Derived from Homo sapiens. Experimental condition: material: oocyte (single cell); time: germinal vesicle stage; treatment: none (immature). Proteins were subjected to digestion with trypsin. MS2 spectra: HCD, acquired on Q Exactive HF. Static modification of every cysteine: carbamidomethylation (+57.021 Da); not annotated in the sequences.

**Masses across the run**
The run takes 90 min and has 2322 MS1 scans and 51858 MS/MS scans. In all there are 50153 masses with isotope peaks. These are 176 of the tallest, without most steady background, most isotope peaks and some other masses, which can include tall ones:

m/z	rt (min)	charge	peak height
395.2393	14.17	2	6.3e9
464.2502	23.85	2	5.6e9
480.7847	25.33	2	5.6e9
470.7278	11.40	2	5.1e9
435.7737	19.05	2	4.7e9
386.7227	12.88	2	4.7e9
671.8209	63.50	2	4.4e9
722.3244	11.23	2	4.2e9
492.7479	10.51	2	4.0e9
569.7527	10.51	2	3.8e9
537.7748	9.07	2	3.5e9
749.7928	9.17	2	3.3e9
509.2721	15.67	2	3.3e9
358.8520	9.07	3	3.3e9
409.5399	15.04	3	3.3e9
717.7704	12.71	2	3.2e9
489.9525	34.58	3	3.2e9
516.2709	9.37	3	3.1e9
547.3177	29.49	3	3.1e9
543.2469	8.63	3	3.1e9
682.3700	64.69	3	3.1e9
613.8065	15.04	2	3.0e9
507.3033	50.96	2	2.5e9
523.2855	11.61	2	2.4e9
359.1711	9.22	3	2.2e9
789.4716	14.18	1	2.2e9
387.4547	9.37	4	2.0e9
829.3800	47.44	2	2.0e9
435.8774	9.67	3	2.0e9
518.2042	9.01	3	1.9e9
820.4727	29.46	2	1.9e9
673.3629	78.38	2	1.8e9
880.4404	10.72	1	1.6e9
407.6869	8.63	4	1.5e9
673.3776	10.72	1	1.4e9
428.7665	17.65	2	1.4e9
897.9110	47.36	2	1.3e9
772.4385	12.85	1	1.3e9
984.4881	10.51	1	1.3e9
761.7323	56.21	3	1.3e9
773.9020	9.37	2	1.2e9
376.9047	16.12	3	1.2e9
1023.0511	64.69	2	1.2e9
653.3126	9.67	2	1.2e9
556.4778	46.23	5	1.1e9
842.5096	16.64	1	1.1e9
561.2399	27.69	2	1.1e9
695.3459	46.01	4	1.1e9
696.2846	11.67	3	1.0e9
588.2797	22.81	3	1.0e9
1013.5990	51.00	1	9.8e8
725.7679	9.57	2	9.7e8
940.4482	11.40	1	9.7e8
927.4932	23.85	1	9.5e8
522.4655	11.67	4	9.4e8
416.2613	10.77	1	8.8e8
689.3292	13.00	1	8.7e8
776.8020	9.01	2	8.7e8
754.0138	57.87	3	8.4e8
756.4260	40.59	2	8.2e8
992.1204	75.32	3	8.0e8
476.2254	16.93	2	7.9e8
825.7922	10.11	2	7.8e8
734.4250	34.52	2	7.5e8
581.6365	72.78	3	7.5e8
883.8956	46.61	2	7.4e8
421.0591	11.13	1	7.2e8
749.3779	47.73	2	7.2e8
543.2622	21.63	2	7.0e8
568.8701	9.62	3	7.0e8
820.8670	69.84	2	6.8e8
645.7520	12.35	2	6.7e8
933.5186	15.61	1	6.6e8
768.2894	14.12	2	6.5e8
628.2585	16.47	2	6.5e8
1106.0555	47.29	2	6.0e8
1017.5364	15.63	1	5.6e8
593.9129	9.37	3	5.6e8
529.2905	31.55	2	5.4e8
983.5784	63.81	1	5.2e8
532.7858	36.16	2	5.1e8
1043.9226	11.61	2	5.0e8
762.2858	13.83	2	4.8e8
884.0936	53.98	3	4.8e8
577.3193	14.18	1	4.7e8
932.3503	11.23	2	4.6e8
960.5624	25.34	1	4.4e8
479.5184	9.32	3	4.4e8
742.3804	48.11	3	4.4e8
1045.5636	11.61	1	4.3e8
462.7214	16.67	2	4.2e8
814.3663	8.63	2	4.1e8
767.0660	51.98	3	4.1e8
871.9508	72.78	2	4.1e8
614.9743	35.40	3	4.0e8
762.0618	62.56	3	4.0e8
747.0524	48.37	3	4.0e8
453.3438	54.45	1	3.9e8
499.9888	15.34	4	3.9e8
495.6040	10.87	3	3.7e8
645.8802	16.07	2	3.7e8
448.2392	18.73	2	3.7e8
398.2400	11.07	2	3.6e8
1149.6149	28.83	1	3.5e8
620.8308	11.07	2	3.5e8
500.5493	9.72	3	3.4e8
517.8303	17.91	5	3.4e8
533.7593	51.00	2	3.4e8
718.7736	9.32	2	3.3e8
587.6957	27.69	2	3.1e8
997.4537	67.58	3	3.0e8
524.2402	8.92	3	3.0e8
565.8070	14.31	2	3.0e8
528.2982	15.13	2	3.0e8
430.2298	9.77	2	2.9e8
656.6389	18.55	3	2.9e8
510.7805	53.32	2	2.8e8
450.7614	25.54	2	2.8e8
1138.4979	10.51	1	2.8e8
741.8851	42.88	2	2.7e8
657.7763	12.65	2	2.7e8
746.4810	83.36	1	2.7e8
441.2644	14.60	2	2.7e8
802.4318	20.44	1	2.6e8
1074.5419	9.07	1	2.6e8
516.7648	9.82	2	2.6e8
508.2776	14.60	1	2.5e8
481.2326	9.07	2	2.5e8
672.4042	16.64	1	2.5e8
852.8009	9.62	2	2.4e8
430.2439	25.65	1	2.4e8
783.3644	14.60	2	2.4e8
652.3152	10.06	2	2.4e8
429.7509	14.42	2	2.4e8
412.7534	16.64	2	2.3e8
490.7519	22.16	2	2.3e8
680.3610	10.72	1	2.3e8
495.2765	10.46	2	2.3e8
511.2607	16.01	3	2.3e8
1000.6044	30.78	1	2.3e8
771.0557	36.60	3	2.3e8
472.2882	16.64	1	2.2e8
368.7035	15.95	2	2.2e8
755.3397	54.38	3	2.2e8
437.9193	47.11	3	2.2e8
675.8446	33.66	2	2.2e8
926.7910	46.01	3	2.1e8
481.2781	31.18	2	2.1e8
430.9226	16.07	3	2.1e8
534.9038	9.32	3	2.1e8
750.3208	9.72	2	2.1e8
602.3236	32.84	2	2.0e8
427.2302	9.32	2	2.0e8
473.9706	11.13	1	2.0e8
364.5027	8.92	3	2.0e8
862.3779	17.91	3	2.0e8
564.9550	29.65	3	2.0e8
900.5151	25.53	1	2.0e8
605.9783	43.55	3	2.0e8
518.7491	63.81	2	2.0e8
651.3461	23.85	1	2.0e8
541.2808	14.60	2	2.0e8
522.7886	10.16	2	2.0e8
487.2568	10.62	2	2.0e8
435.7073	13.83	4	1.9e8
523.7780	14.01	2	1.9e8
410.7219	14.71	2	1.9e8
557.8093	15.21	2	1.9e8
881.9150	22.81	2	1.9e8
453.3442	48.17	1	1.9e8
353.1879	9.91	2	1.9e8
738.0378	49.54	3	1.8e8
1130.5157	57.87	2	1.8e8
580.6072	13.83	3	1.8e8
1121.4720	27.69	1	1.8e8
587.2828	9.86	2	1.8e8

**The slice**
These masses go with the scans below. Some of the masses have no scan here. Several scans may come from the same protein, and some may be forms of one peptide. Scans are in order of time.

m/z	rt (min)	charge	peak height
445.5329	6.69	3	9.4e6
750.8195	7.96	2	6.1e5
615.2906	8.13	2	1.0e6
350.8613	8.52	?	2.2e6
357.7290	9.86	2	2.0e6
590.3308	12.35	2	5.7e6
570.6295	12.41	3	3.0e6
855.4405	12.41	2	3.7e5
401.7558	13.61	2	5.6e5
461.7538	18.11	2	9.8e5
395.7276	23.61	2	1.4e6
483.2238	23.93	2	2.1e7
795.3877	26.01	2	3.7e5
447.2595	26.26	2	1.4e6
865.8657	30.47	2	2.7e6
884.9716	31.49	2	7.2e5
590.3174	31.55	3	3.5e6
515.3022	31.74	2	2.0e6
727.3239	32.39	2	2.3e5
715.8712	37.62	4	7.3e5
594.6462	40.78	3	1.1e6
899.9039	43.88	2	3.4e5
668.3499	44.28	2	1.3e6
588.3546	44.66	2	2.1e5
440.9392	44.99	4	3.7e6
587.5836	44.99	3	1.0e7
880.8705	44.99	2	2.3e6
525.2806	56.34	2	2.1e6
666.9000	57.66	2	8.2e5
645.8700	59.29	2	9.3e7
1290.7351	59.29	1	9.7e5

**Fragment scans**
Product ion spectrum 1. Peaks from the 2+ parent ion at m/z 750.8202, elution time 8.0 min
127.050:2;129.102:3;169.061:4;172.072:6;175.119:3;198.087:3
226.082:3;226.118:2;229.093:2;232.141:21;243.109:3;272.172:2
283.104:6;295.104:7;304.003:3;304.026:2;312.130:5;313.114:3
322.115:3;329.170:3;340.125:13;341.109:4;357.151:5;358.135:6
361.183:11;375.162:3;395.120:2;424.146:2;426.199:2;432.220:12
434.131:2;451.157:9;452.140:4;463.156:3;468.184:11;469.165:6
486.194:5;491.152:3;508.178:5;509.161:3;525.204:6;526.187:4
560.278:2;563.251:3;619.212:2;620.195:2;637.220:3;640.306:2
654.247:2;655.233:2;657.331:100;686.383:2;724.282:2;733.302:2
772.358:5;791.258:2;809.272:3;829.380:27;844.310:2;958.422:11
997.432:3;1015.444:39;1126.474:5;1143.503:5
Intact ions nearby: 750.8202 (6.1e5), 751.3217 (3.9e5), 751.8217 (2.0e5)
Peptide matches:
- EGGNQGEGDPQAEGR	firm
Source protein: Protein phosphatase 1F (PPM1F, P49593)
Fragment assignments:
| m/z | ion |
|---|---|
| 169.06 | b2-H2O+ |
| 172.07 | int(GN) |
| 175.12 | y1+ |
| 226.08 | b3-H2O+ |
| 226.12 | int(PQ) |
| 229.09 | int(GGN) |
| 232.14 | y2+ |
| 243.11 | int(NQ) |
| 340.13 | b4-H2O+ |
| 341.11 | b4-NH3+ |
| 357.15 | int(GGNQ) |
| 358.14 | b4+ |
| 361.18 | y3+ |
| 426.20 | int(PQAE) |
| 432.22 | y4+ |
| 468.18 | b5-H2O+ |
| 469.17 | b5-NH3+ |
| 486.19 | b5+ |
| 525.20 | b6-H2O+ |
| 526.19 | b6-NH3+ |
| 560.28 | y5+ |
| 563.25 | y11-H2O++ |
| 640.31 | y6-NH3+ |
| 654.25 | b7-H2O+ |
| 655.23 | b7-NH3+ |
| 657.33 | y6+ |
| 772.36 | y7+ |
| 829.38 | y8+ |
| 844.31 | b9+ |
| 958.42 | y9+ |
| 997.43 | y10-H2O+ |
| 1015.44 | y10+ |
| 1126.47 | y11-NH3+ |
| 1143.50 | y11+ |

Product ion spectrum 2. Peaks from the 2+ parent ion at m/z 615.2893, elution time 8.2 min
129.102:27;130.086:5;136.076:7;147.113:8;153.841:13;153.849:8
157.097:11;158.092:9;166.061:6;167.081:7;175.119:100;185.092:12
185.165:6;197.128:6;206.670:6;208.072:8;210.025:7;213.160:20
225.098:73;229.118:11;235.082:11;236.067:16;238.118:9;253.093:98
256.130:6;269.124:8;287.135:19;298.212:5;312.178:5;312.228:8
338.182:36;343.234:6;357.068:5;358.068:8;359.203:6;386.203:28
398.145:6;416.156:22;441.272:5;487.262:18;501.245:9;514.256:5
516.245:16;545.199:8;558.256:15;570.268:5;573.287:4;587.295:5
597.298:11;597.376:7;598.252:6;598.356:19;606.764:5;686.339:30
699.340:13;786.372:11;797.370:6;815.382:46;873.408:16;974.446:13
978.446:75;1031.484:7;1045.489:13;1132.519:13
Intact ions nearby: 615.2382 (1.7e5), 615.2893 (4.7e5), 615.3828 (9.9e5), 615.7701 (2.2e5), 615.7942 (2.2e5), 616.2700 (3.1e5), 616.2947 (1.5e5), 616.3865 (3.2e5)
Peptide matches:
- PSATSSPDQPSR	firm
Source protein: Phosphatidylinositol-3,5-bisphosphate 3-phosphatase MTMR3 (MTMR3, Q13615)
Fragment assignments:
| m/z | ion |
|---|---|
| 157.10 | a2+ |
| 158.09 | y1-NH3+ |
| 167.08 | b2-H2O+ |
| 175.12 | y1+ |
| 185.09 | b2+ |
| 238.12 | b3-H2O+ |
| 256.13 | b3+ |
| 359.20 | y3+ |
| 487.26 | y4+ |
| 558.26 | y11-NH3++ |
| 699.34 | y6+ |
| 786.37 | y7+ |
| 873.41 | y8+ |
| 974.45 | y9+ |
| 1045.49 | y10+ |
| 1132.52 | y11+ |

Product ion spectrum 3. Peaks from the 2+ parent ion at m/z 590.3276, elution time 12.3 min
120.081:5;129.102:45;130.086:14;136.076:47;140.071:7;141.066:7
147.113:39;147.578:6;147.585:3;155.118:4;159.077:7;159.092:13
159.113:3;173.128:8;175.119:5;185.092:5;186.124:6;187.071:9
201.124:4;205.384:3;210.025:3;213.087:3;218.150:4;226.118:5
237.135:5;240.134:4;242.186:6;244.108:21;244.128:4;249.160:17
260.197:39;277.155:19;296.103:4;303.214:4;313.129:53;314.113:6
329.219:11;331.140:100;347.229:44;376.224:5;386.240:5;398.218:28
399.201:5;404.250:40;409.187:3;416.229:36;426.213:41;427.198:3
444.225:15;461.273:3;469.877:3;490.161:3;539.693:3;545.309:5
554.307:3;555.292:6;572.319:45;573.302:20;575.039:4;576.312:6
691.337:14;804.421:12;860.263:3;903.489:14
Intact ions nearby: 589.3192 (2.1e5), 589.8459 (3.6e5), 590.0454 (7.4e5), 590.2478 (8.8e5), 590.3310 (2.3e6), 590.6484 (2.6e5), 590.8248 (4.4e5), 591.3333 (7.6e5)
Peptide matches:
- IYVIDSADRK	good
Source protein: ADP-ribosylation factor-like protein 3 (ARL3, P36405)
Fragment assignments:
| m/z | ion |
|---|---|
| 129.10 | y1-H2O+ |
| 130.09 | y1-NH3+ |
| 136.08 | Imm-Y |
| 147.11 | y1+ |
| 249.16 | a2+ |
| 277.16 | b2+ |
| 303.21 | y2+ |
| 376.22 | b3+ |
| 576.31 | y5+ |
| 691.34 | y6+ |
| 804.42 | y7+ |
| 903.49 | y8+ |

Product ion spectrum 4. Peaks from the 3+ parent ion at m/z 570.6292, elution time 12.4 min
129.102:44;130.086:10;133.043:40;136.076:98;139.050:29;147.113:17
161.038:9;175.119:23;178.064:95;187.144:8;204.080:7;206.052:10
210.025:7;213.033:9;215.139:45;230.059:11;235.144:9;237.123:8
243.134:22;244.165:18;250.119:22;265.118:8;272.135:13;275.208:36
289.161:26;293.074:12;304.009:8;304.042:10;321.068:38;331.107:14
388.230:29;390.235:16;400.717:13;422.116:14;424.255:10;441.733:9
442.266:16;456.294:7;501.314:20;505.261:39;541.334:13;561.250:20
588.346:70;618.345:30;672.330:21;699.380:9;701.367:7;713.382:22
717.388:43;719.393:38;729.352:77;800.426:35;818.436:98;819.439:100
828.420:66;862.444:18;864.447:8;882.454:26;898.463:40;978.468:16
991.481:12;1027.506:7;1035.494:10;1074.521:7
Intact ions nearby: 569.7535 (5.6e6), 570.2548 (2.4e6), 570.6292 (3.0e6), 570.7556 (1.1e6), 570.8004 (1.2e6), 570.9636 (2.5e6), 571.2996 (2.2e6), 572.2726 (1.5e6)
Peptide matches:
- LRTEGDGVYTLN[Deamidated]DKK	firm
Source protein: Haptoglobin (HP, P00738) (or a close relative)
Fragment assignments:
| m/z | ion |
|---|---|
| 129.10 | y1-H2O+ |
| 130.09 | y1-NH3+ |
| 136.08 | Imm-Y |
| 147.11 | y1+ |
| 275.21 | y2+ |
| 390.24 | y3+ |
| 441.73 | y7++ |
| 505.26 | y4+ |
| 618.35 | y5+ |
| 672.33 | b6+ |
| 719.39 | y6+ |
| 729.35 | b7+ |
| 800.43 | a8+ |
| 828.42 | b8+ |
| 864.45 | y7-H2O+ |
| 882.45 | y7+ |
| 991.48 | b9+ |
| 1074.52 | b10-H2O+ |

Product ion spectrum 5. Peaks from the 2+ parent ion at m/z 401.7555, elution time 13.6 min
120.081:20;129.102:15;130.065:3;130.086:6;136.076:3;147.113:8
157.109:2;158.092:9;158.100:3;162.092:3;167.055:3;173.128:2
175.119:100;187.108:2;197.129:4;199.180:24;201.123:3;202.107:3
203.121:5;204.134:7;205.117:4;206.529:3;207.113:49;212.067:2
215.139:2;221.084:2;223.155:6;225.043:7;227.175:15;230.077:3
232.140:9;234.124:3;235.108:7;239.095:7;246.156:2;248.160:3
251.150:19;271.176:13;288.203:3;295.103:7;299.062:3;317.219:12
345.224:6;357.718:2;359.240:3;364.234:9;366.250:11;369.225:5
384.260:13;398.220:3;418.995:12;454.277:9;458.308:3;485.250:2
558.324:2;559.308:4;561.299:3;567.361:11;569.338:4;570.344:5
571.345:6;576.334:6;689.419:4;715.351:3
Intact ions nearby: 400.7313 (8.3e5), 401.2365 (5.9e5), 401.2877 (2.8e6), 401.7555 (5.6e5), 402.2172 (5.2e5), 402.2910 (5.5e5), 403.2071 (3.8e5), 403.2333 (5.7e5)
Peptide matches:
- LLQSLTK	good
Source protein: Tudor domain-containing protein 6 (TDRD6, O60522)
Fragment assignments:
| m/z | ion |
|---|---|
| 129.10 | y1-H2O+ |
| 130.09 | y1-NH3+ |
| 147.11 | y1+ |
| 199.18 | a2+ |
| 227.18 | b2+ |
| 248.16 | y2+ |
| 558.32 | y5-H2O+ |
| 559.31 | y5-NH3+ |
| 576.33 | y5+ |
| 689.42 | y6+ |

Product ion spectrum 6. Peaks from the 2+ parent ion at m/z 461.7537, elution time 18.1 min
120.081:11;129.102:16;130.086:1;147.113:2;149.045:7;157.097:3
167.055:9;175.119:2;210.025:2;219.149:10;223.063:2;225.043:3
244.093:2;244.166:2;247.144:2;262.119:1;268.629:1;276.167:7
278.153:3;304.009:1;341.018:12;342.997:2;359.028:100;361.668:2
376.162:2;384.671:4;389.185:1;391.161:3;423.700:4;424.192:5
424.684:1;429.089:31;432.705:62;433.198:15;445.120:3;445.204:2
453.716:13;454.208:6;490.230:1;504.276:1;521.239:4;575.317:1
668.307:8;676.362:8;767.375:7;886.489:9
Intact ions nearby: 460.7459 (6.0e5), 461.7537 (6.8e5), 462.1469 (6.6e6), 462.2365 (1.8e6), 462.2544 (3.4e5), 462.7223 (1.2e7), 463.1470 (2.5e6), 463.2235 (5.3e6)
Peptide matches:
- FVTAIDTR	fair
Source protein: Transducin-like enhancer protein 7 (TLE7, A0A1W2PR48), if the peptide is right
Fragment assignments:
| m/z | ion |
|---|---|
| 120.08 | Imm-F |
| 175.12 | y1+ |
| 219.15 | a2+ |
| 247.14 | b2+ |
| 276.17 | y2+ |
| 504.28 | y4+ |
| 575.32 | y5+ |
| 676.36 | y6+ |

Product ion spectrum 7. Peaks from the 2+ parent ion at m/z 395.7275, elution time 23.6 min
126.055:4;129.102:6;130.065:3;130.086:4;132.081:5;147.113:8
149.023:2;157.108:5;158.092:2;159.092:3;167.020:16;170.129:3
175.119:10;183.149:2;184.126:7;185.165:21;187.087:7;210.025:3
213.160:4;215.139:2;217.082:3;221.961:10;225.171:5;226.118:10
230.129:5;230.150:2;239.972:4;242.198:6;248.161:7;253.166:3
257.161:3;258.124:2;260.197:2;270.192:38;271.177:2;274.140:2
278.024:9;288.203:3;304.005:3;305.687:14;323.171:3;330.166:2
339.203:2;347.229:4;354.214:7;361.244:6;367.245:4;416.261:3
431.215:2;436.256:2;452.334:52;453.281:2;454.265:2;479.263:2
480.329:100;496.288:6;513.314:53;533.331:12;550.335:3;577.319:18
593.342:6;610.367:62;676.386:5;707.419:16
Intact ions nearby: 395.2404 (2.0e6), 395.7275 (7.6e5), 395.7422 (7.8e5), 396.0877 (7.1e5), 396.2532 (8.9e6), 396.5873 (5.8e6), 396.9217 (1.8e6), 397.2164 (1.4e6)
Peptide matches:
- AWSVSLK	good
Source protein: NACHT, LRR and PYD domains-containing protein 14 (NLRP14, Q86W24)
Fragment assignments:
| m/z | ion |
|---|---|
| 129.10 | y1-H2O+ |
| 130.09 | y1-NH3+ |
| 147.11 | y1+ |
| 159.09 | Imm-W |
| 215.14 | y4-NH3++ |
| 230.13 | a2+ |
| 258.12 | b2+ |
| 260.20 | y2+ |
| 347.23 | y3+ |
| 533.33 | y5+ |
Looks chimeric with: RLPLPPPQIR (3+, m/z 396.25): y1+ 175.12, b2+ 270.19, y2+ 288.20, b3+ 367.25, y3+ 416.26, b4+ 480.33, y4+ 513.31, y5+ 610.37, y6+ 707.42

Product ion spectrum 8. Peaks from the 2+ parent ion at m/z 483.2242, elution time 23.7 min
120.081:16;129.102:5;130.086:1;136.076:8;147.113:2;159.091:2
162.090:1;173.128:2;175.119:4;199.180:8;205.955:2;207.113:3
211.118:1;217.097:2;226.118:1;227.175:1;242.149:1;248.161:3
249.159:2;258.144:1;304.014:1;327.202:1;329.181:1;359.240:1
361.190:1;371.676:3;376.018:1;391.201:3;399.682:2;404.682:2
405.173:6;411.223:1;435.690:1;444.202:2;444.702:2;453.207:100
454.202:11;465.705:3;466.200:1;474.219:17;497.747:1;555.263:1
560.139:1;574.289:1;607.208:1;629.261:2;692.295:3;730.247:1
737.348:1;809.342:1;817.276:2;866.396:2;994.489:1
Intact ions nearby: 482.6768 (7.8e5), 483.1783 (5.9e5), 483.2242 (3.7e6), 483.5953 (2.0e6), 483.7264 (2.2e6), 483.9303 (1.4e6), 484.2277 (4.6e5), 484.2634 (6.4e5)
Peptide matches: not identified
Several fragments fit a peptide of similar m/z: IIIDKEYYYTK (3+, m/z 483.60): y1+ 147.11, b2+ 227.18, y2+ 248.16, y3+ 411.22, y4+ 574.29, y5+ 737.35, y6+ 866.40, y7+ 994.49

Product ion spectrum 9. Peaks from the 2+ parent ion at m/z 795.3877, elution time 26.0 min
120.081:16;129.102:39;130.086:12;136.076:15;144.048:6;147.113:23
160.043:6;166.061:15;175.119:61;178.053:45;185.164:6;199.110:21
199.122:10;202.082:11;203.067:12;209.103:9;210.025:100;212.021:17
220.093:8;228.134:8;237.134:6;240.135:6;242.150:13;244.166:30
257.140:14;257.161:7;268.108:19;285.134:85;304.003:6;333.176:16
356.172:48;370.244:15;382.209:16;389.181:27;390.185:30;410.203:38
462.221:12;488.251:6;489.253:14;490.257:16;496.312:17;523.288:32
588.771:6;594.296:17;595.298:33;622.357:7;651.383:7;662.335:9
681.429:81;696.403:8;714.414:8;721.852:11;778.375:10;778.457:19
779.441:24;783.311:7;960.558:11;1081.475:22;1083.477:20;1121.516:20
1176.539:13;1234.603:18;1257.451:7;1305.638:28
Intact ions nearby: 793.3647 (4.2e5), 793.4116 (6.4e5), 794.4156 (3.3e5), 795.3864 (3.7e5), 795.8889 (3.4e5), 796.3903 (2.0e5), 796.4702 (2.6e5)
Peptide matches:
- FHAIGCLETVEGEK	firm
Source protein: TNF receptor-associated factor 2 (TRAF2, Q12933)
Fragment assignments:
| m/z | ion |
|---|---|
| 120.08 | Imm-F |
| 129.10 | y1-H2O+ |
| 130.09 | y1-NH3+ |
| 147.11 | y1+ |
| 242.15 | int(AIG) |
| 257.14 | a2+ |
| 285.13 | b2+ |
| 333.18 | y3+ |
| 356.17 | b3+ |
| 462.22 | y4+ |
| 662.34 | y6+ |
| 721.85 | y13++ |
| 1121.52 | y10+ |
| 1234.60 | y11+ |
| 1305.64 | y12+ |

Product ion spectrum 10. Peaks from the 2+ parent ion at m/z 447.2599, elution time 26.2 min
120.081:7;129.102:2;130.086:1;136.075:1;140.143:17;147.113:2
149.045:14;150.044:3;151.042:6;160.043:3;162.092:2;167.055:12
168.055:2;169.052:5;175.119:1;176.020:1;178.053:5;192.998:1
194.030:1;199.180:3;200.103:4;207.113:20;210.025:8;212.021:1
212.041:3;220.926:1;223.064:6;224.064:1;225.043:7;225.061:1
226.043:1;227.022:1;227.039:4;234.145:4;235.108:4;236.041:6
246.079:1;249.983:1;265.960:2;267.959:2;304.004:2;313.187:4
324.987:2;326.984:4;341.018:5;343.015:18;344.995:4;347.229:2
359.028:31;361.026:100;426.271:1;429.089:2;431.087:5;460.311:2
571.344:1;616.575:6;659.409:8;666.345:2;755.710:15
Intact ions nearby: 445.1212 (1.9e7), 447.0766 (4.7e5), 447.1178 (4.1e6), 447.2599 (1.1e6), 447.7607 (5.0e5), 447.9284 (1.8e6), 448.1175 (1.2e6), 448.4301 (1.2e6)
Peptide matches:
- SFAQLISK	good
Source protein: NACHT, LRR and PYD domains-containing protein 14 (NLRP14, Q86W24)
Fragment assignments:
| m/z | ion |
|---|---|
| 120.08 | Imm-F |
| 129.10 | y1-H2O+ |
| 130.09 | y1-NH3+ |
| 147.11 | y1+ |
| 207.11 | a2+ |
| 234.15 | y2+ |
| 235.11 | b2+ |
| 347.23 | y3+ |
| 460.31 | y4+ |
| 571.34 | y5-NH3+ |
| 659.41 | y6+ |

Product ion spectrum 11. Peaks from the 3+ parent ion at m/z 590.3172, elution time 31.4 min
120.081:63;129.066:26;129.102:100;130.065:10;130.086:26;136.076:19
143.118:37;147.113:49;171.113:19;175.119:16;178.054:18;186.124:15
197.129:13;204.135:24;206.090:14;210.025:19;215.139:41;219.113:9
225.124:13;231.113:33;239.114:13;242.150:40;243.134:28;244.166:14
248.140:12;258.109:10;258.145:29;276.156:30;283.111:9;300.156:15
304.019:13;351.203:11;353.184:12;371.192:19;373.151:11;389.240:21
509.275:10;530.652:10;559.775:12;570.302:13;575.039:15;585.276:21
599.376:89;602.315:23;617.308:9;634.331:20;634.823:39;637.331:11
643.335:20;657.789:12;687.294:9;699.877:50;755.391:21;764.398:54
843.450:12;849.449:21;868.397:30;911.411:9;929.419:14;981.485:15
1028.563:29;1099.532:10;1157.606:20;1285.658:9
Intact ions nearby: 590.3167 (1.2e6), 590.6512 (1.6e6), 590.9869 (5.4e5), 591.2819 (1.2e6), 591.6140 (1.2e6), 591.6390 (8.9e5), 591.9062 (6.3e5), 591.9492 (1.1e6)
Peptide matches:
- AGIEIQEGKEDPLLEK	firm
Source protein: Phosphatidylinositol-3,5-bisphosphate 3-phosphatase MTMR3 (MTMR3, Q13615)
Fragment assignments:
| m/z | ion |
|---|---|
| 129.07 | b2+ |
| 129.10 | y1-H2O+ |
| 130.09 | y1-NH3+ |
| 143.12 | int(GI-CO) |
| 147.11 | y1+ |
| 171.11 | int(GI) |
| 186.12 | int(GK) |
| 215.14 | int(IE-CO) |
| 225.12 | int(IE-H2O) |
| 242.15 | b3+ |
| 243.13 | int(IE) |
| 258.11 | int(QE) |
| 258.15 | y2-H2O+ |
| 276.16 | y2+ |
| 300.16 | int(GIE) |
| 353.18 | b4-H2O+ |
| 371.19 | b4+ |
| 389.24 | y3+ |
| 570.30 | y10-H2O++ |
| 599.38 | y5+ |
| 634.33 | y11-H2O++ |
| 634.82 | y11-NH3++ |
| 643.34 | y11++ |
| 699.88 | y12++ |
| 755.39 | y13-H2O++ |
| 764.40 | y13++ |
| 843.45 | y7+ |
| 849.45 | y15++ |
| 1028.56 | y9+ |
| 1157.61 | y10+ |
| 1285.66 | y11+ |

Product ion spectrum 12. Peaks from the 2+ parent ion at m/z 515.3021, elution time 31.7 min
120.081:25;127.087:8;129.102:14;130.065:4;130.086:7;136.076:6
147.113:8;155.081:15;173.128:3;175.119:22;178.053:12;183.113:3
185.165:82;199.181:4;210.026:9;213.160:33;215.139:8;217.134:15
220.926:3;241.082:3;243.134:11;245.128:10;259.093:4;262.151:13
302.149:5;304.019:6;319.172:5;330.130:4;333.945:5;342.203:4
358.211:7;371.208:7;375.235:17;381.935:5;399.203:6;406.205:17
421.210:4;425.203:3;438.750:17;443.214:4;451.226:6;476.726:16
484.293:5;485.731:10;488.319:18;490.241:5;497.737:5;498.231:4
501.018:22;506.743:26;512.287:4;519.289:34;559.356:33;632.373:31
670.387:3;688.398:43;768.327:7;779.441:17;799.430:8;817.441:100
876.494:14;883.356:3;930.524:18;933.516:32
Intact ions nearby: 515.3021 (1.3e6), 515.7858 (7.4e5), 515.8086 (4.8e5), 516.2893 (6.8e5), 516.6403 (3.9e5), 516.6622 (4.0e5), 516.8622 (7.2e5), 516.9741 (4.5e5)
Peptide matches:
- VLEEALLSR	firm
Source protein: A-kinase anchor protein 1, mitochondrial (AKAP1, Q92667)
Fragment assignments:
| m/z | ion |
|---|---|
| 175.12 | y1+ |
| 185.17 | a2+ |
| 213.16 | b2+ |
| 215.14 | int(LE-CO) |
| 241.08 | int(EE-H2O) |
| 243.13 | int(LE) |
| 259.09 | int(EE) |
| 262.15 | y2+ |
| 330.13 | int(EEA) |
| 342.20 | b3+ |
| 358.21 | y3-NH3+ |
| 375.24 | y3+ |
| 443.21 | int(LEEA) |
| 488.32 | y4+ |
| 559.36 | y5+ |
| 670.39 | y6-H2O+ |
| 688.40 | y6+ |
| 799.43 | y7-H2O+ |
| 817.44 | y7+ |
| 930.52 | y8+ |

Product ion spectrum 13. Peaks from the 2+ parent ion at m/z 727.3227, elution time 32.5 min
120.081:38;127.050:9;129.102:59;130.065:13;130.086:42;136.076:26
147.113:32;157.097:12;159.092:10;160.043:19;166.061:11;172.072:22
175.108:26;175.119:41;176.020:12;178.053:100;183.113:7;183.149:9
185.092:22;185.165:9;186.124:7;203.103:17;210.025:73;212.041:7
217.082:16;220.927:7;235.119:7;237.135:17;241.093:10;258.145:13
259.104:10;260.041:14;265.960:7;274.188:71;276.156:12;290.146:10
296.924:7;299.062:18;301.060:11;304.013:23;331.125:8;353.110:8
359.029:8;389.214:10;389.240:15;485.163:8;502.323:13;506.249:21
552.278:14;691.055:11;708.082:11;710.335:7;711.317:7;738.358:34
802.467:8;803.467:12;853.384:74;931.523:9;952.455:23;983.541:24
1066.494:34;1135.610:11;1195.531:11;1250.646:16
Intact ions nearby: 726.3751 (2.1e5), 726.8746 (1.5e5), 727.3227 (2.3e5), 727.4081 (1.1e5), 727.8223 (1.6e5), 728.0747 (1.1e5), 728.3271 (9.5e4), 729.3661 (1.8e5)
Peptide matches:
- GNSENVDWYDVR	firm
Source protein: Tudor domain-containing protein 6 (TDRD6, O60522)
Fragment assignments:
| m/z | ion |
|---|---|
| 136.08 | Imm-Y |
| 159.09 | Imm-W |
| 172.07 | b2+ |
| 175.12 | y1+ |
| 241.09 | b3-H2O+ |
| 259.10 | b3+ |
| 274.19 | y2+ |
| 331.13 | int(NSE) |
| 389.21 | y3+ |
| 485.16 | b5-NH3+ |
| 552.28 | y4+ |
| 738.36 | y5+ |
| 853.38 | y6+ |
| 952.46 | y7+ |
| 1066.49 | y8+ |
| 1195.53 | y9+ |

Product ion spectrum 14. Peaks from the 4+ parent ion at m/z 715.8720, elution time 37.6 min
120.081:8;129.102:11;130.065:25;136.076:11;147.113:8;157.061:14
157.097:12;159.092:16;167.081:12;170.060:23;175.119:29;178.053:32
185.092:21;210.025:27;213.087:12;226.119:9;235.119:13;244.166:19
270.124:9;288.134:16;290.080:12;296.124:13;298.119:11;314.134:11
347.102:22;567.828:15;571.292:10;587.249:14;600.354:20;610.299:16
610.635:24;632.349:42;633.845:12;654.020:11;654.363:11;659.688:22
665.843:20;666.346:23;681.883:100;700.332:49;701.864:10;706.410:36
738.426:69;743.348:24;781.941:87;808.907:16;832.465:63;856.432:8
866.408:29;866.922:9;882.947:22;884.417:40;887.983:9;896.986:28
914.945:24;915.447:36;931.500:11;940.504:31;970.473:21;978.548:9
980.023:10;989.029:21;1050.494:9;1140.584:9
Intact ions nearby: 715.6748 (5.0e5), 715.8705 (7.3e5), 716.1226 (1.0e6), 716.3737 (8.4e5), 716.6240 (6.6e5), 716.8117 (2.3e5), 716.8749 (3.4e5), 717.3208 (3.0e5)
Peptide matches:
- LPQTMEPSPSETSLVERPQVGSVVHR	firm
Source protein: Phosphatidylinositol-3,5-bisphosphate 3-phosphatase MTMR3 (MTMR3, Q13615)
Fragment assignments:
| m/z | ion |
|---|---|
| 129.10 | int(VG-CO) |
| 157.10 | int(VG) |
| 167.08 | int(PS-H2O) |
| 175.12 | y1+ |
| 185.09 | int(PS) |
| 226.12 | int(PQ) |
| 296.12 | int(EPS-H2O) |
| 314.13 | int(EPS) |
| 567.83 | y10++ |
| 571.29 | b5+ |
| 587.25 | int(PQTME) |
| 632.35 | y11++ |
| 654.36 | y6+ |
| 659.69 | y18+++ |
| 681.88 | y12++ |
| 700.33 | b6+ |
| 738.43 | y13++ |
| 781.94 | y14++ |
| 832.47 | y15++ |
| 866.41 | b8-H2O+ |
| 884.42 | b8+ |
| 887.98 | y16-H2O++ |
| 896.99 | y16++ |
| 931.50 | y17-H2O++ |
| 940.50 | y17++ |
| 978.55 | y9+ |
| 980.02 | y18-H2O++ |
| 989.03 | y18++ |
| 1050.49 | b10-H2O+ |

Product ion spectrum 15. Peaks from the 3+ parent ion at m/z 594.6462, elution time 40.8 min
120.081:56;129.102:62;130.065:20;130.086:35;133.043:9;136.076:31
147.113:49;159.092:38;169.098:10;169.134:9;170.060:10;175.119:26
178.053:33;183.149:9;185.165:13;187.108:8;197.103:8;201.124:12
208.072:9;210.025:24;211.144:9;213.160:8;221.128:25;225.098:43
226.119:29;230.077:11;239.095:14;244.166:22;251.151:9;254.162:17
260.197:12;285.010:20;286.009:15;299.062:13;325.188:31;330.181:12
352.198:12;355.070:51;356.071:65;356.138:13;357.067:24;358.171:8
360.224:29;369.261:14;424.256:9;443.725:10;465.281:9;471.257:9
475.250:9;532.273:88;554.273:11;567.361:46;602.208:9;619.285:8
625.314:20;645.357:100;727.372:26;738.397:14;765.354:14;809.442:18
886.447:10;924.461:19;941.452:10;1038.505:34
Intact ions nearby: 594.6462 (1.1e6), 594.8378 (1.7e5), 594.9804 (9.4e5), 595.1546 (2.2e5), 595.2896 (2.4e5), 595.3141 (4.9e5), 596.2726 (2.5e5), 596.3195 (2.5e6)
Peptide matches:
- LTHLCLADNVLGDGGVK	firm
Source protein: NACHT, LRR and PYD domains-containing protein 14 (NLRP14, Q86W24)
Fragment assignments:
| m/z | ion |
|---|---|
| 129.10 | y1-H2O+ |
| 130.09 | y1-NH3+ |
| 133.04 | Imm-C(cam) |
| 147.11 | y1+ |
| 230.08 | int(GDG) |
| 352.20 | b3+ |
| 360.22 | y4+ |
| 465.28 | b4+ |
| 475.25 | y5+ |
| 532.27 | y6+ |
| 625.31 | b5+ |
| 645.36 | y7+ |
| 738.40 | b6+ |
| 809.44 | b7+ |
| 924.46 | b8+ |
| 1038.51 | b9+ |

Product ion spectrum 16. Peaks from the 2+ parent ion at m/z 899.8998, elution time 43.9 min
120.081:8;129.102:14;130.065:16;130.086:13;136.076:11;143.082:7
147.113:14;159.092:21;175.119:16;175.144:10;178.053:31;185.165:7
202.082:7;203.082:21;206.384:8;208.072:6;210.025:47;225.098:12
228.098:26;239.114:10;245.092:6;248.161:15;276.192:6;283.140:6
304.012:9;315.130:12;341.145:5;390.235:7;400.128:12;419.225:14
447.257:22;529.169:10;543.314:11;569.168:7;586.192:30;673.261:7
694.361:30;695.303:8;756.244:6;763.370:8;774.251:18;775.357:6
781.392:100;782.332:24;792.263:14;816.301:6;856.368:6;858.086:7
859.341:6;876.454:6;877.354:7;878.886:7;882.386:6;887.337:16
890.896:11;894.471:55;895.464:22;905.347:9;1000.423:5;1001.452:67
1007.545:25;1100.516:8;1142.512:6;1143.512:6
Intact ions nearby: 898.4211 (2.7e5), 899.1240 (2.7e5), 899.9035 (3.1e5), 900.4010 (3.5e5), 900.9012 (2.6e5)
Peptide matches:
- CQ[Ammonia-loss]QEGLVPEGGVEEER	speculative
- CQQ[Ammonia-loss]EGLVPEGGVEEER	speculative
Source protein: F-box only protein 2 (FBXO2, Q9UK22), if the peptide is right
Fragment assignments under the best match:
| m/z | ion |
|---|---|
| 175.12 | y1+ |
| 400.13 | b3+ |
| 529.17 | b4+ |
| 569.17 | b5-NH3+ |
| 586.19 | b5+ |
| 775.36 | y7+ |
| 890.90 | precursor-H2O++ |
| 1001.45 | y9+ |
| 1100.52 | y10+ |

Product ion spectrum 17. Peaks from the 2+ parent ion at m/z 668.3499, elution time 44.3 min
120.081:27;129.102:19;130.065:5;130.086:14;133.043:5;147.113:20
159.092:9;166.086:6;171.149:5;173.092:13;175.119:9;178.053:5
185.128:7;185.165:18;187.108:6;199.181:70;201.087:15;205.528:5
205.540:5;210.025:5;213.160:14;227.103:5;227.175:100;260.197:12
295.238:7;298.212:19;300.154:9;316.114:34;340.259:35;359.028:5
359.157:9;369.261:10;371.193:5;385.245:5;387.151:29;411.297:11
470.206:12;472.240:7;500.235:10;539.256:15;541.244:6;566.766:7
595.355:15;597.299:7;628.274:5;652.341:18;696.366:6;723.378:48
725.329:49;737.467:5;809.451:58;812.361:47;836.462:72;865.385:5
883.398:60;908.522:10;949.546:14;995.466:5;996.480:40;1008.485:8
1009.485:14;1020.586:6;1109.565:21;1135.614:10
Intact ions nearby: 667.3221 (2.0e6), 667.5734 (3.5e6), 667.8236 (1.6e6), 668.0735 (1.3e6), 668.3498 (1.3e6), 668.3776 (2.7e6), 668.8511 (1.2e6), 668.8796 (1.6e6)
Peptide matches:
- AEDAIIALSNYR	firm
Source protein: Phosphatidylinositol-3,5-bisphosphate 3-phosphatase MTMR3 (MTMR3, Q13615)
Fragment assignments:
| m/z | ion |
|---|---|
| 173.09 | a2+ |
| 175.12 | y1+ |
| 201.09 | b2+ |
| 298.21 | int(AII) |
| 300.15 | int(DAI) |
| 316.11 | b3+ |
| 359.16 | a4+ |
| 385.25 | int(IALS) |
| 387.15 | b4+ |
| 411.30 | int(IIAL) |
| 472.24 | a5+ |
| 500.24 | b5+ |
| 539.26 | y4+ |
| 652.34 | y5+ |
| 723.38 | y6+ |
| 836.46 | y7+ |
| 949.55 | y8+ |
| 1020.59 | y9+ |
| 1135.61 | y10+ |
Looks chimeric with: LVRPEVDVM[Oxidation]CTAFHDNEETFLK (4+, m/z 667.32): y1+ 147.11, b2+ 213.16, y2+ 260.20, b3+ 369.26, b5+ 595.36, b7+ 809.45, b8+ 908.52, y8+ 995.47

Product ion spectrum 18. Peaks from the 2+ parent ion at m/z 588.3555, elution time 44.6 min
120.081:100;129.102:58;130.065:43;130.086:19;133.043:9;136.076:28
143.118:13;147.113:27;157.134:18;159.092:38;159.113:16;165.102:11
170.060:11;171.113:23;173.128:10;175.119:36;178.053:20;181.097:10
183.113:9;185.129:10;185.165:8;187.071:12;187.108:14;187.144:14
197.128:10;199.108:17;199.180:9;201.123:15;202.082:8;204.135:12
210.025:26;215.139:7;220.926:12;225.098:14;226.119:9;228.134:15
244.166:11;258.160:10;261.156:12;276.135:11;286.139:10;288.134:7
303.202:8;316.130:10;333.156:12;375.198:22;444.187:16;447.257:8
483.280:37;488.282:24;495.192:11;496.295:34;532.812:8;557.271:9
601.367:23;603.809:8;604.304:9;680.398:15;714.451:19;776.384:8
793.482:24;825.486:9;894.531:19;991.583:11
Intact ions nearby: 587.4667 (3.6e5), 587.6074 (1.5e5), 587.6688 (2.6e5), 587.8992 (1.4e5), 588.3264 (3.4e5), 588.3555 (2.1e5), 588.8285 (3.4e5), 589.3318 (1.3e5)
Peptide matches:
- IAPTLTLYVGK	firm
Source protein: Haptoglobin (HP, P00738) (or a close relative)
Fragment assignments:
| m/z | ion |
|---|---|
| 129.10 | y1-H2O+ |
| 130.09 | y1-NH3+ |
| 136.08 | Imm-Y |
| 147.11 | y1+ |
| 157.13 | a2+ |
| 185.13 | b2+ |
| 187.11 | y2-NH3+ |
| 204.14 | y2+ |
| 303.20 | y3+ |
| 496.30 | y9++ |
| 680.40 | y6+ |
| 793.48 | y7+ |
| 894.53 | y8+ |
| 991.58 | y9+ |

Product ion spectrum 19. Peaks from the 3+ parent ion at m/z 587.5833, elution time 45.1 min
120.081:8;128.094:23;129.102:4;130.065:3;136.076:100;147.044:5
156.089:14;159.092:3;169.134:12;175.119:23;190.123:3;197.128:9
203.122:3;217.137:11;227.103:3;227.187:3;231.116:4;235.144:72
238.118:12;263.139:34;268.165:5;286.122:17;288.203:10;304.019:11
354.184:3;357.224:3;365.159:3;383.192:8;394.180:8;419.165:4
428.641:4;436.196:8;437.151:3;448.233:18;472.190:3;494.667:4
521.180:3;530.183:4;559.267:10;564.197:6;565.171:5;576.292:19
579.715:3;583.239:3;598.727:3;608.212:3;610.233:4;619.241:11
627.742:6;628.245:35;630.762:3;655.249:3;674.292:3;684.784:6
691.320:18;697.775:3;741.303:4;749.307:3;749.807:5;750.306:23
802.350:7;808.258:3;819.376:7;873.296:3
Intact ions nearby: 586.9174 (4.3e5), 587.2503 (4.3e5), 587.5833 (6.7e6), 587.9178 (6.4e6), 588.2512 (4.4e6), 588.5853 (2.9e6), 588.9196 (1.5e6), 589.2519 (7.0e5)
Peptide matches:
- YVMLPVADQDQCIR and an iron(III) ion in place of three protons (+52.911 Da), position not fixed by the fragments	good
Source protein: Haptoglobin (HP, P00738)
Fragment assignments:
| m/z | ion |
|---|---|
| 136.08 | Imm-Y |
| 169.13 | int(PV-CO) |
| 175.12 | y1+ |
| 197.13 | int(PV) |
| 203.12 | int(VM-CO) |
| 231.12 | int(VM) |
| 235.14 | a2+ |
| 263.14 | b2+ |
| 268.17 | int(PVA) |
| 288.20 | y2+ |
| 394.18 | b3+ |
| 448.23 | y3+ |
| 559.27 | y4-NH3+ |
| 576.29 | y4+ |
| 627.74 | y10++ |
| 674.29 | y5-NH3+ |
| 691.32 | y5+ |
| 749.81 | y12++ |
| 802.35 | y6-NH3+ |
| 819.38 | y6+ |

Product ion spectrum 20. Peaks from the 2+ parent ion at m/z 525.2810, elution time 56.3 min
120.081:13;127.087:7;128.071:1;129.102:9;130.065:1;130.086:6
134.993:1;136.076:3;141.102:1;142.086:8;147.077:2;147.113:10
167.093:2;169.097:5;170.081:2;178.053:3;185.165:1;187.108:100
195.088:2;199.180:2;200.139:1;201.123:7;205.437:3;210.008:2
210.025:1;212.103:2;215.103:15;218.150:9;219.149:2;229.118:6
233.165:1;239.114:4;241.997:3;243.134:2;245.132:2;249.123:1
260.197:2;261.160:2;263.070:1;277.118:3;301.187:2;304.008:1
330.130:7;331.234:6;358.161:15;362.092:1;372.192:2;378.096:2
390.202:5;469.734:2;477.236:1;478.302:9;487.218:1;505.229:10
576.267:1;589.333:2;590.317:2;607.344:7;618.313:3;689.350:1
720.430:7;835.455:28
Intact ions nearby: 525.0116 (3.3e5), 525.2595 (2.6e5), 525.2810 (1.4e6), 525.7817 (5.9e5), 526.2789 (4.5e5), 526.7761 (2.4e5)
Peptide matches:
- DVDLEFLAK	firm
Source protein: Transitional endoplasmic reticulum ATPase (VCP, P55072)
Fragment assignments:
| m/z | ion |
|---|---|
| 120.08 | Imm-F |
| 129.10 | y1-H2O+ |
| 130.09 | y1-NH3+ |
| 147.11 | y1+ |
| 187.11 | a2+ |
| 200.14 | y2-H2O+ |
| 201.12 | y2-NH3+ |
| 215.10 | b2+ |
| 218.15 | y2+ |
| 229.12 | int(DL) |
| 233.17 | int(FL-CO) |
| 243.13 | int(LE) |
| 249.12 | int(EF-CO) |
| 261.16 | int(FL) |
| 277.12 | int(EF) |
| 330.13 | b3+ |
| 331.23 | y3+ |
| 358.16 | int(DLE) |
| 372.19 | int(LEF-H2O) |
| 390.20 | int(LEF) |
| 478.30 | y4+ |
| 505.23 | int(DLEF) |
| 589.33 | y5-H2O+ |
| 590.32 | y5-NH3+ |
| 607.34 | y5+ |
| 720.43 | y6+ |
| 835.46 | y7+ |

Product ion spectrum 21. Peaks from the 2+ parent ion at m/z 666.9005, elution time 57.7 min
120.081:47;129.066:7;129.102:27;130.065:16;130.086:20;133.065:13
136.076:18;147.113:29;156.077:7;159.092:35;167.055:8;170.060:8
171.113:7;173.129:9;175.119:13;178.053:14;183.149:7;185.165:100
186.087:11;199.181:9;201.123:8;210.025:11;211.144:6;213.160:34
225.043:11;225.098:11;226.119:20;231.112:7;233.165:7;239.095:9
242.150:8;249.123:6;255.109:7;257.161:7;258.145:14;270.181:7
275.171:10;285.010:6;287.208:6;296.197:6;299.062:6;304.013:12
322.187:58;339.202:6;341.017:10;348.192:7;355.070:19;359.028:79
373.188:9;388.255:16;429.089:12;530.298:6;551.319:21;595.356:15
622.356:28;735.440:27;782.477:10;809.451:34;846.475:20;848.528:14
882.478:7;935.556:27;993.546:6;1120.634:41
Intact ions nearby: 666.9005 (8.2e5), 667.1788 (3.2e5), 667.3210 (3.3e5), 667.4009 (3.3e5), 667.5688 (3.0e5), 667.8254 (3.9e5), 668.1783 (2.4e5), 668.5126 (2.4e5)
Peptide matches:
- LVGQSIIAYLQK	firm
Source protein: Coatomer subunit alpha (COPA, P53621)
Fragment assignments:
| m/z | ion |
|---|---|
| 129.10 | y1-H2O+ |
| 130.09 | y1-NH3+ |
| 136.08 | Imm-Y |
| 147.11 | y1+ |
| 185.17 | a2+ |
| 213.16 | b2+ |
| 257.16 | y2-H2O+ |
| 258.15 | y2-NH3+ |
| 270.18 | b3+ |
| 275.17 | y2+ |
| 348.19 | int(IAY) |
| 388.26 | y3+ |
| 551.32 | y4+ |
| 622.36 | y5+ |
| 735.44 | y6+ |
| 782.48 | b8+ |
| 848.53 | y7+ |
| 935.56 | y8+ |
| 1120.63 | y10+ |

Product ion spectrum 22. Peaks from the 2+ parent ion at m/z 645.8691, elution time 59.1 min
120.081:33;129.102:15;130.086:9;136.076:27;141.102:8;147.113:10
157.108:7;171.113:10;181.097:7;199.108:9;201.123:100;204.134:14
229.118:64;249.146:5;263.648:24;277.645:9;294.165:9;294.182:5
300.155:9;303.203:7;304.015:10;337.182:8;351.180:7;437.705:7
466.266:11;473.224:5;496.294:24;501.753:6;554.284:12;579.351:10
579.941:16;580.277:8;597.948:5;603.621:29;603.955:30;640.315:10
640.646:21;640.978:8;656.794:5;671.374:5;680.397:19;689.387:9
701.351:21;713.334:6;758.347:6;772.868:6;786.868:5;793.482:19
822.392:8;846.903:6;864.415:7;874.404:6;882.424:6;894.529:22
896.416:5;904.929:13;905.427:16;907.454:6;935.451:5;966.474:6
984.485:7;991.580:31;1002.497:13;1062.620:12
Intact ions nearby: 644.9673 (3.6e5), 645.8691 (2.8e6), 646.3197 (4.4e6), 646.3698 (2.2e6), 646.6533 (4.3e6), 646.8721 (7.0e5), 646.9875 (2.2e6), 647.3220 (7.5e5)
Compared with scan 18, the neutral mass is about 115.03 Da heavier. The peaks in common include scan 18's y1+, y2+, y3+, y6+, y7+, y8+, y9+ and y9++. Shifted by that mass: scan 18's b2+ to 300.16 (b3+ here).
Peptide matches:
- DIAPTLTLYVGK	firm
Source protein: Haptoglobin (HP, P00738) (or a close relative)
Fragment assignments:
| m/z | ion |
|---|---|
| 129.10 | y1-H2O+ |
| 130.09 | y1-NH3+ |
| 136.08 | Imm-Y |
| 147.11 | y1+ |
| 171.11 | int(PT-CO) |
| 181.10 | int(PT-H2O) |
| 199.11 | int(PT) |
| 201.12 | a2+ |
| 204.13 | y2+ |
| 229.12 | b2+ |
| 300.16 | b3+ |
| 303.20 | y3+ |
| 466.27 | y4+ |
| 496.29 | y9++ |
| 579.35 | y5+ |
| 680.40 | y6+ |
| 689.39 | int(PTLTLY) |
| 793.48 | y7+ |
| 894.53 | y8+ |
| 991.58 | y9+ |
| 1062.62 | y10+ |

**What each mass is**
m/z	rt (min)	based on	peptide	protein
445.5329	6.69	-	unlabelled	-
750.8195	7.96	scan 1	EGGNQGEGDPQAEGR	PPM1F
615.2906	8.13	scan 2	PSATSSPDQPSR	MTMR3
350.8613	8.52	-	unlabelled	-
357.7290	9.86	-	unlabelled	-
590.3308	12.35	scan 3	IYVIDSADRK	ARL3
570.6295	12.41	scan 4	LRTEGDGVYTLN[Deamidated]DKK	HP (or a close relative)
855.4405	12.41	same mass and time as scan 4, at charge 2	LRTEGDGVYTLN[Deamidated]DKK	HP (or a close relative)
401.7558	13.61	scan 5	LLQSLTK	TDRD6
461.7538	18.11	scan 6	FVTAIDTR (uncertain)	TLE7, if the peptide is right
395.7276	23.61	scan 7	AWSVSLK	NLRP14
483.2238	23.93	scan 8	unlabelled	-
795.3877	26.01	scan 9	FHAIGCLETVEGEK	TRAF2
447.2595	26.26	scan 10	SFAQLISK	NLRP14
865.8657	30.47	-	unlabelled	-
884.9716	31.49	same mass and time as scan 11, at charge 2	AGIEIQEGKEDPLLEK	MTMR3
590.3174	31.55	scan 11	AGIEIQEGKEDPLLEK	MTMR3
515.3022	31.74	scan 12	VLEEALLSR	AKAP1
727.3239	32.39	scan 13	GNSENVDWYDVR	TDRD6
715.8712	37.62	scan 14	LPQTMEPSPSETSLVERPQVGSVVHR	MTMR3
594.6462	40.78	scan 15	LTHLCLADNVLGDGGVK	NLRP14
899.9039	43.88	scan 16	CQ[Ammonia-loss]QEGLVPEGGVEEER (only a guess)	FBXO2, if the peptide is right
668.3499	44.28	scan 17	AEDAIIALSNYR	MTMR3
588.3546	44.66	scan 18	IAPTLTLYVGK	HP (or a close relative)
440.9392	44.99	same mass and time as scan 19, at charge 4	YVMLPVADQDQCIR, carrying an iron(III) ion in place of three protons (+52.911 Da) at an undetermined site	HP
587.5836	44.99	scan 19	YVMLPVADQDQCIR with an iron(III) ion in place of three protons (+52.911 Da) (unlocalised)	HP
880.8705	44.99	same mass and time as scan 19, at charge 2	YVMLPVADQDQCIR plus an iron(III) ion in place of three protons (+52.911 Da), site not determined	HP
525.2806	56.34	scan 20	DVDLEFLAK	VCP
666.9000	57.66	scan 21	LVGQSIIAYLQK	COPA
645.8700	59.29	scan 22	DIAPTLTLYVGK	HP (or a close relative)
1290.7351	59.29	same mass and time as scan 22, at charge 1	DIAPTLTLYVGK	HP (or a close relative)

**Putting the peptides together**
- Scans 2, 11, 14 and 17: 4 peptides of Phosphatidylinositol-3,5-bisphosphate 3-phosphatase MTMR3 (MTMR3, Q13615). These scans cover residues 48-59, 710-725, 876-901 and 1001-1012 of its 1198 residues.
- Scans 4, 18, 19 and 22: 4 peptides of Haptoglobin (HP, P00738). These scans cover residues 58-72, 216-227 and 298-311 of its 406 residues. 3 of the peptides could also come from a close relative.
- Scans 5 and 13: 2 peptides of Tudor domain-containing protein 6 (TDRD6, O60522). These scans cover residues 573-584 and 1226-1232 of its 2096 residues.
- Scans 7, 10 and 15: 3 peptides of NACHT, LRR and PYD domains-containing protein 14 (NLRP14, Q86W24). These scans cover residues 71-77, 228-235 and 845-861 of its 1093 residues.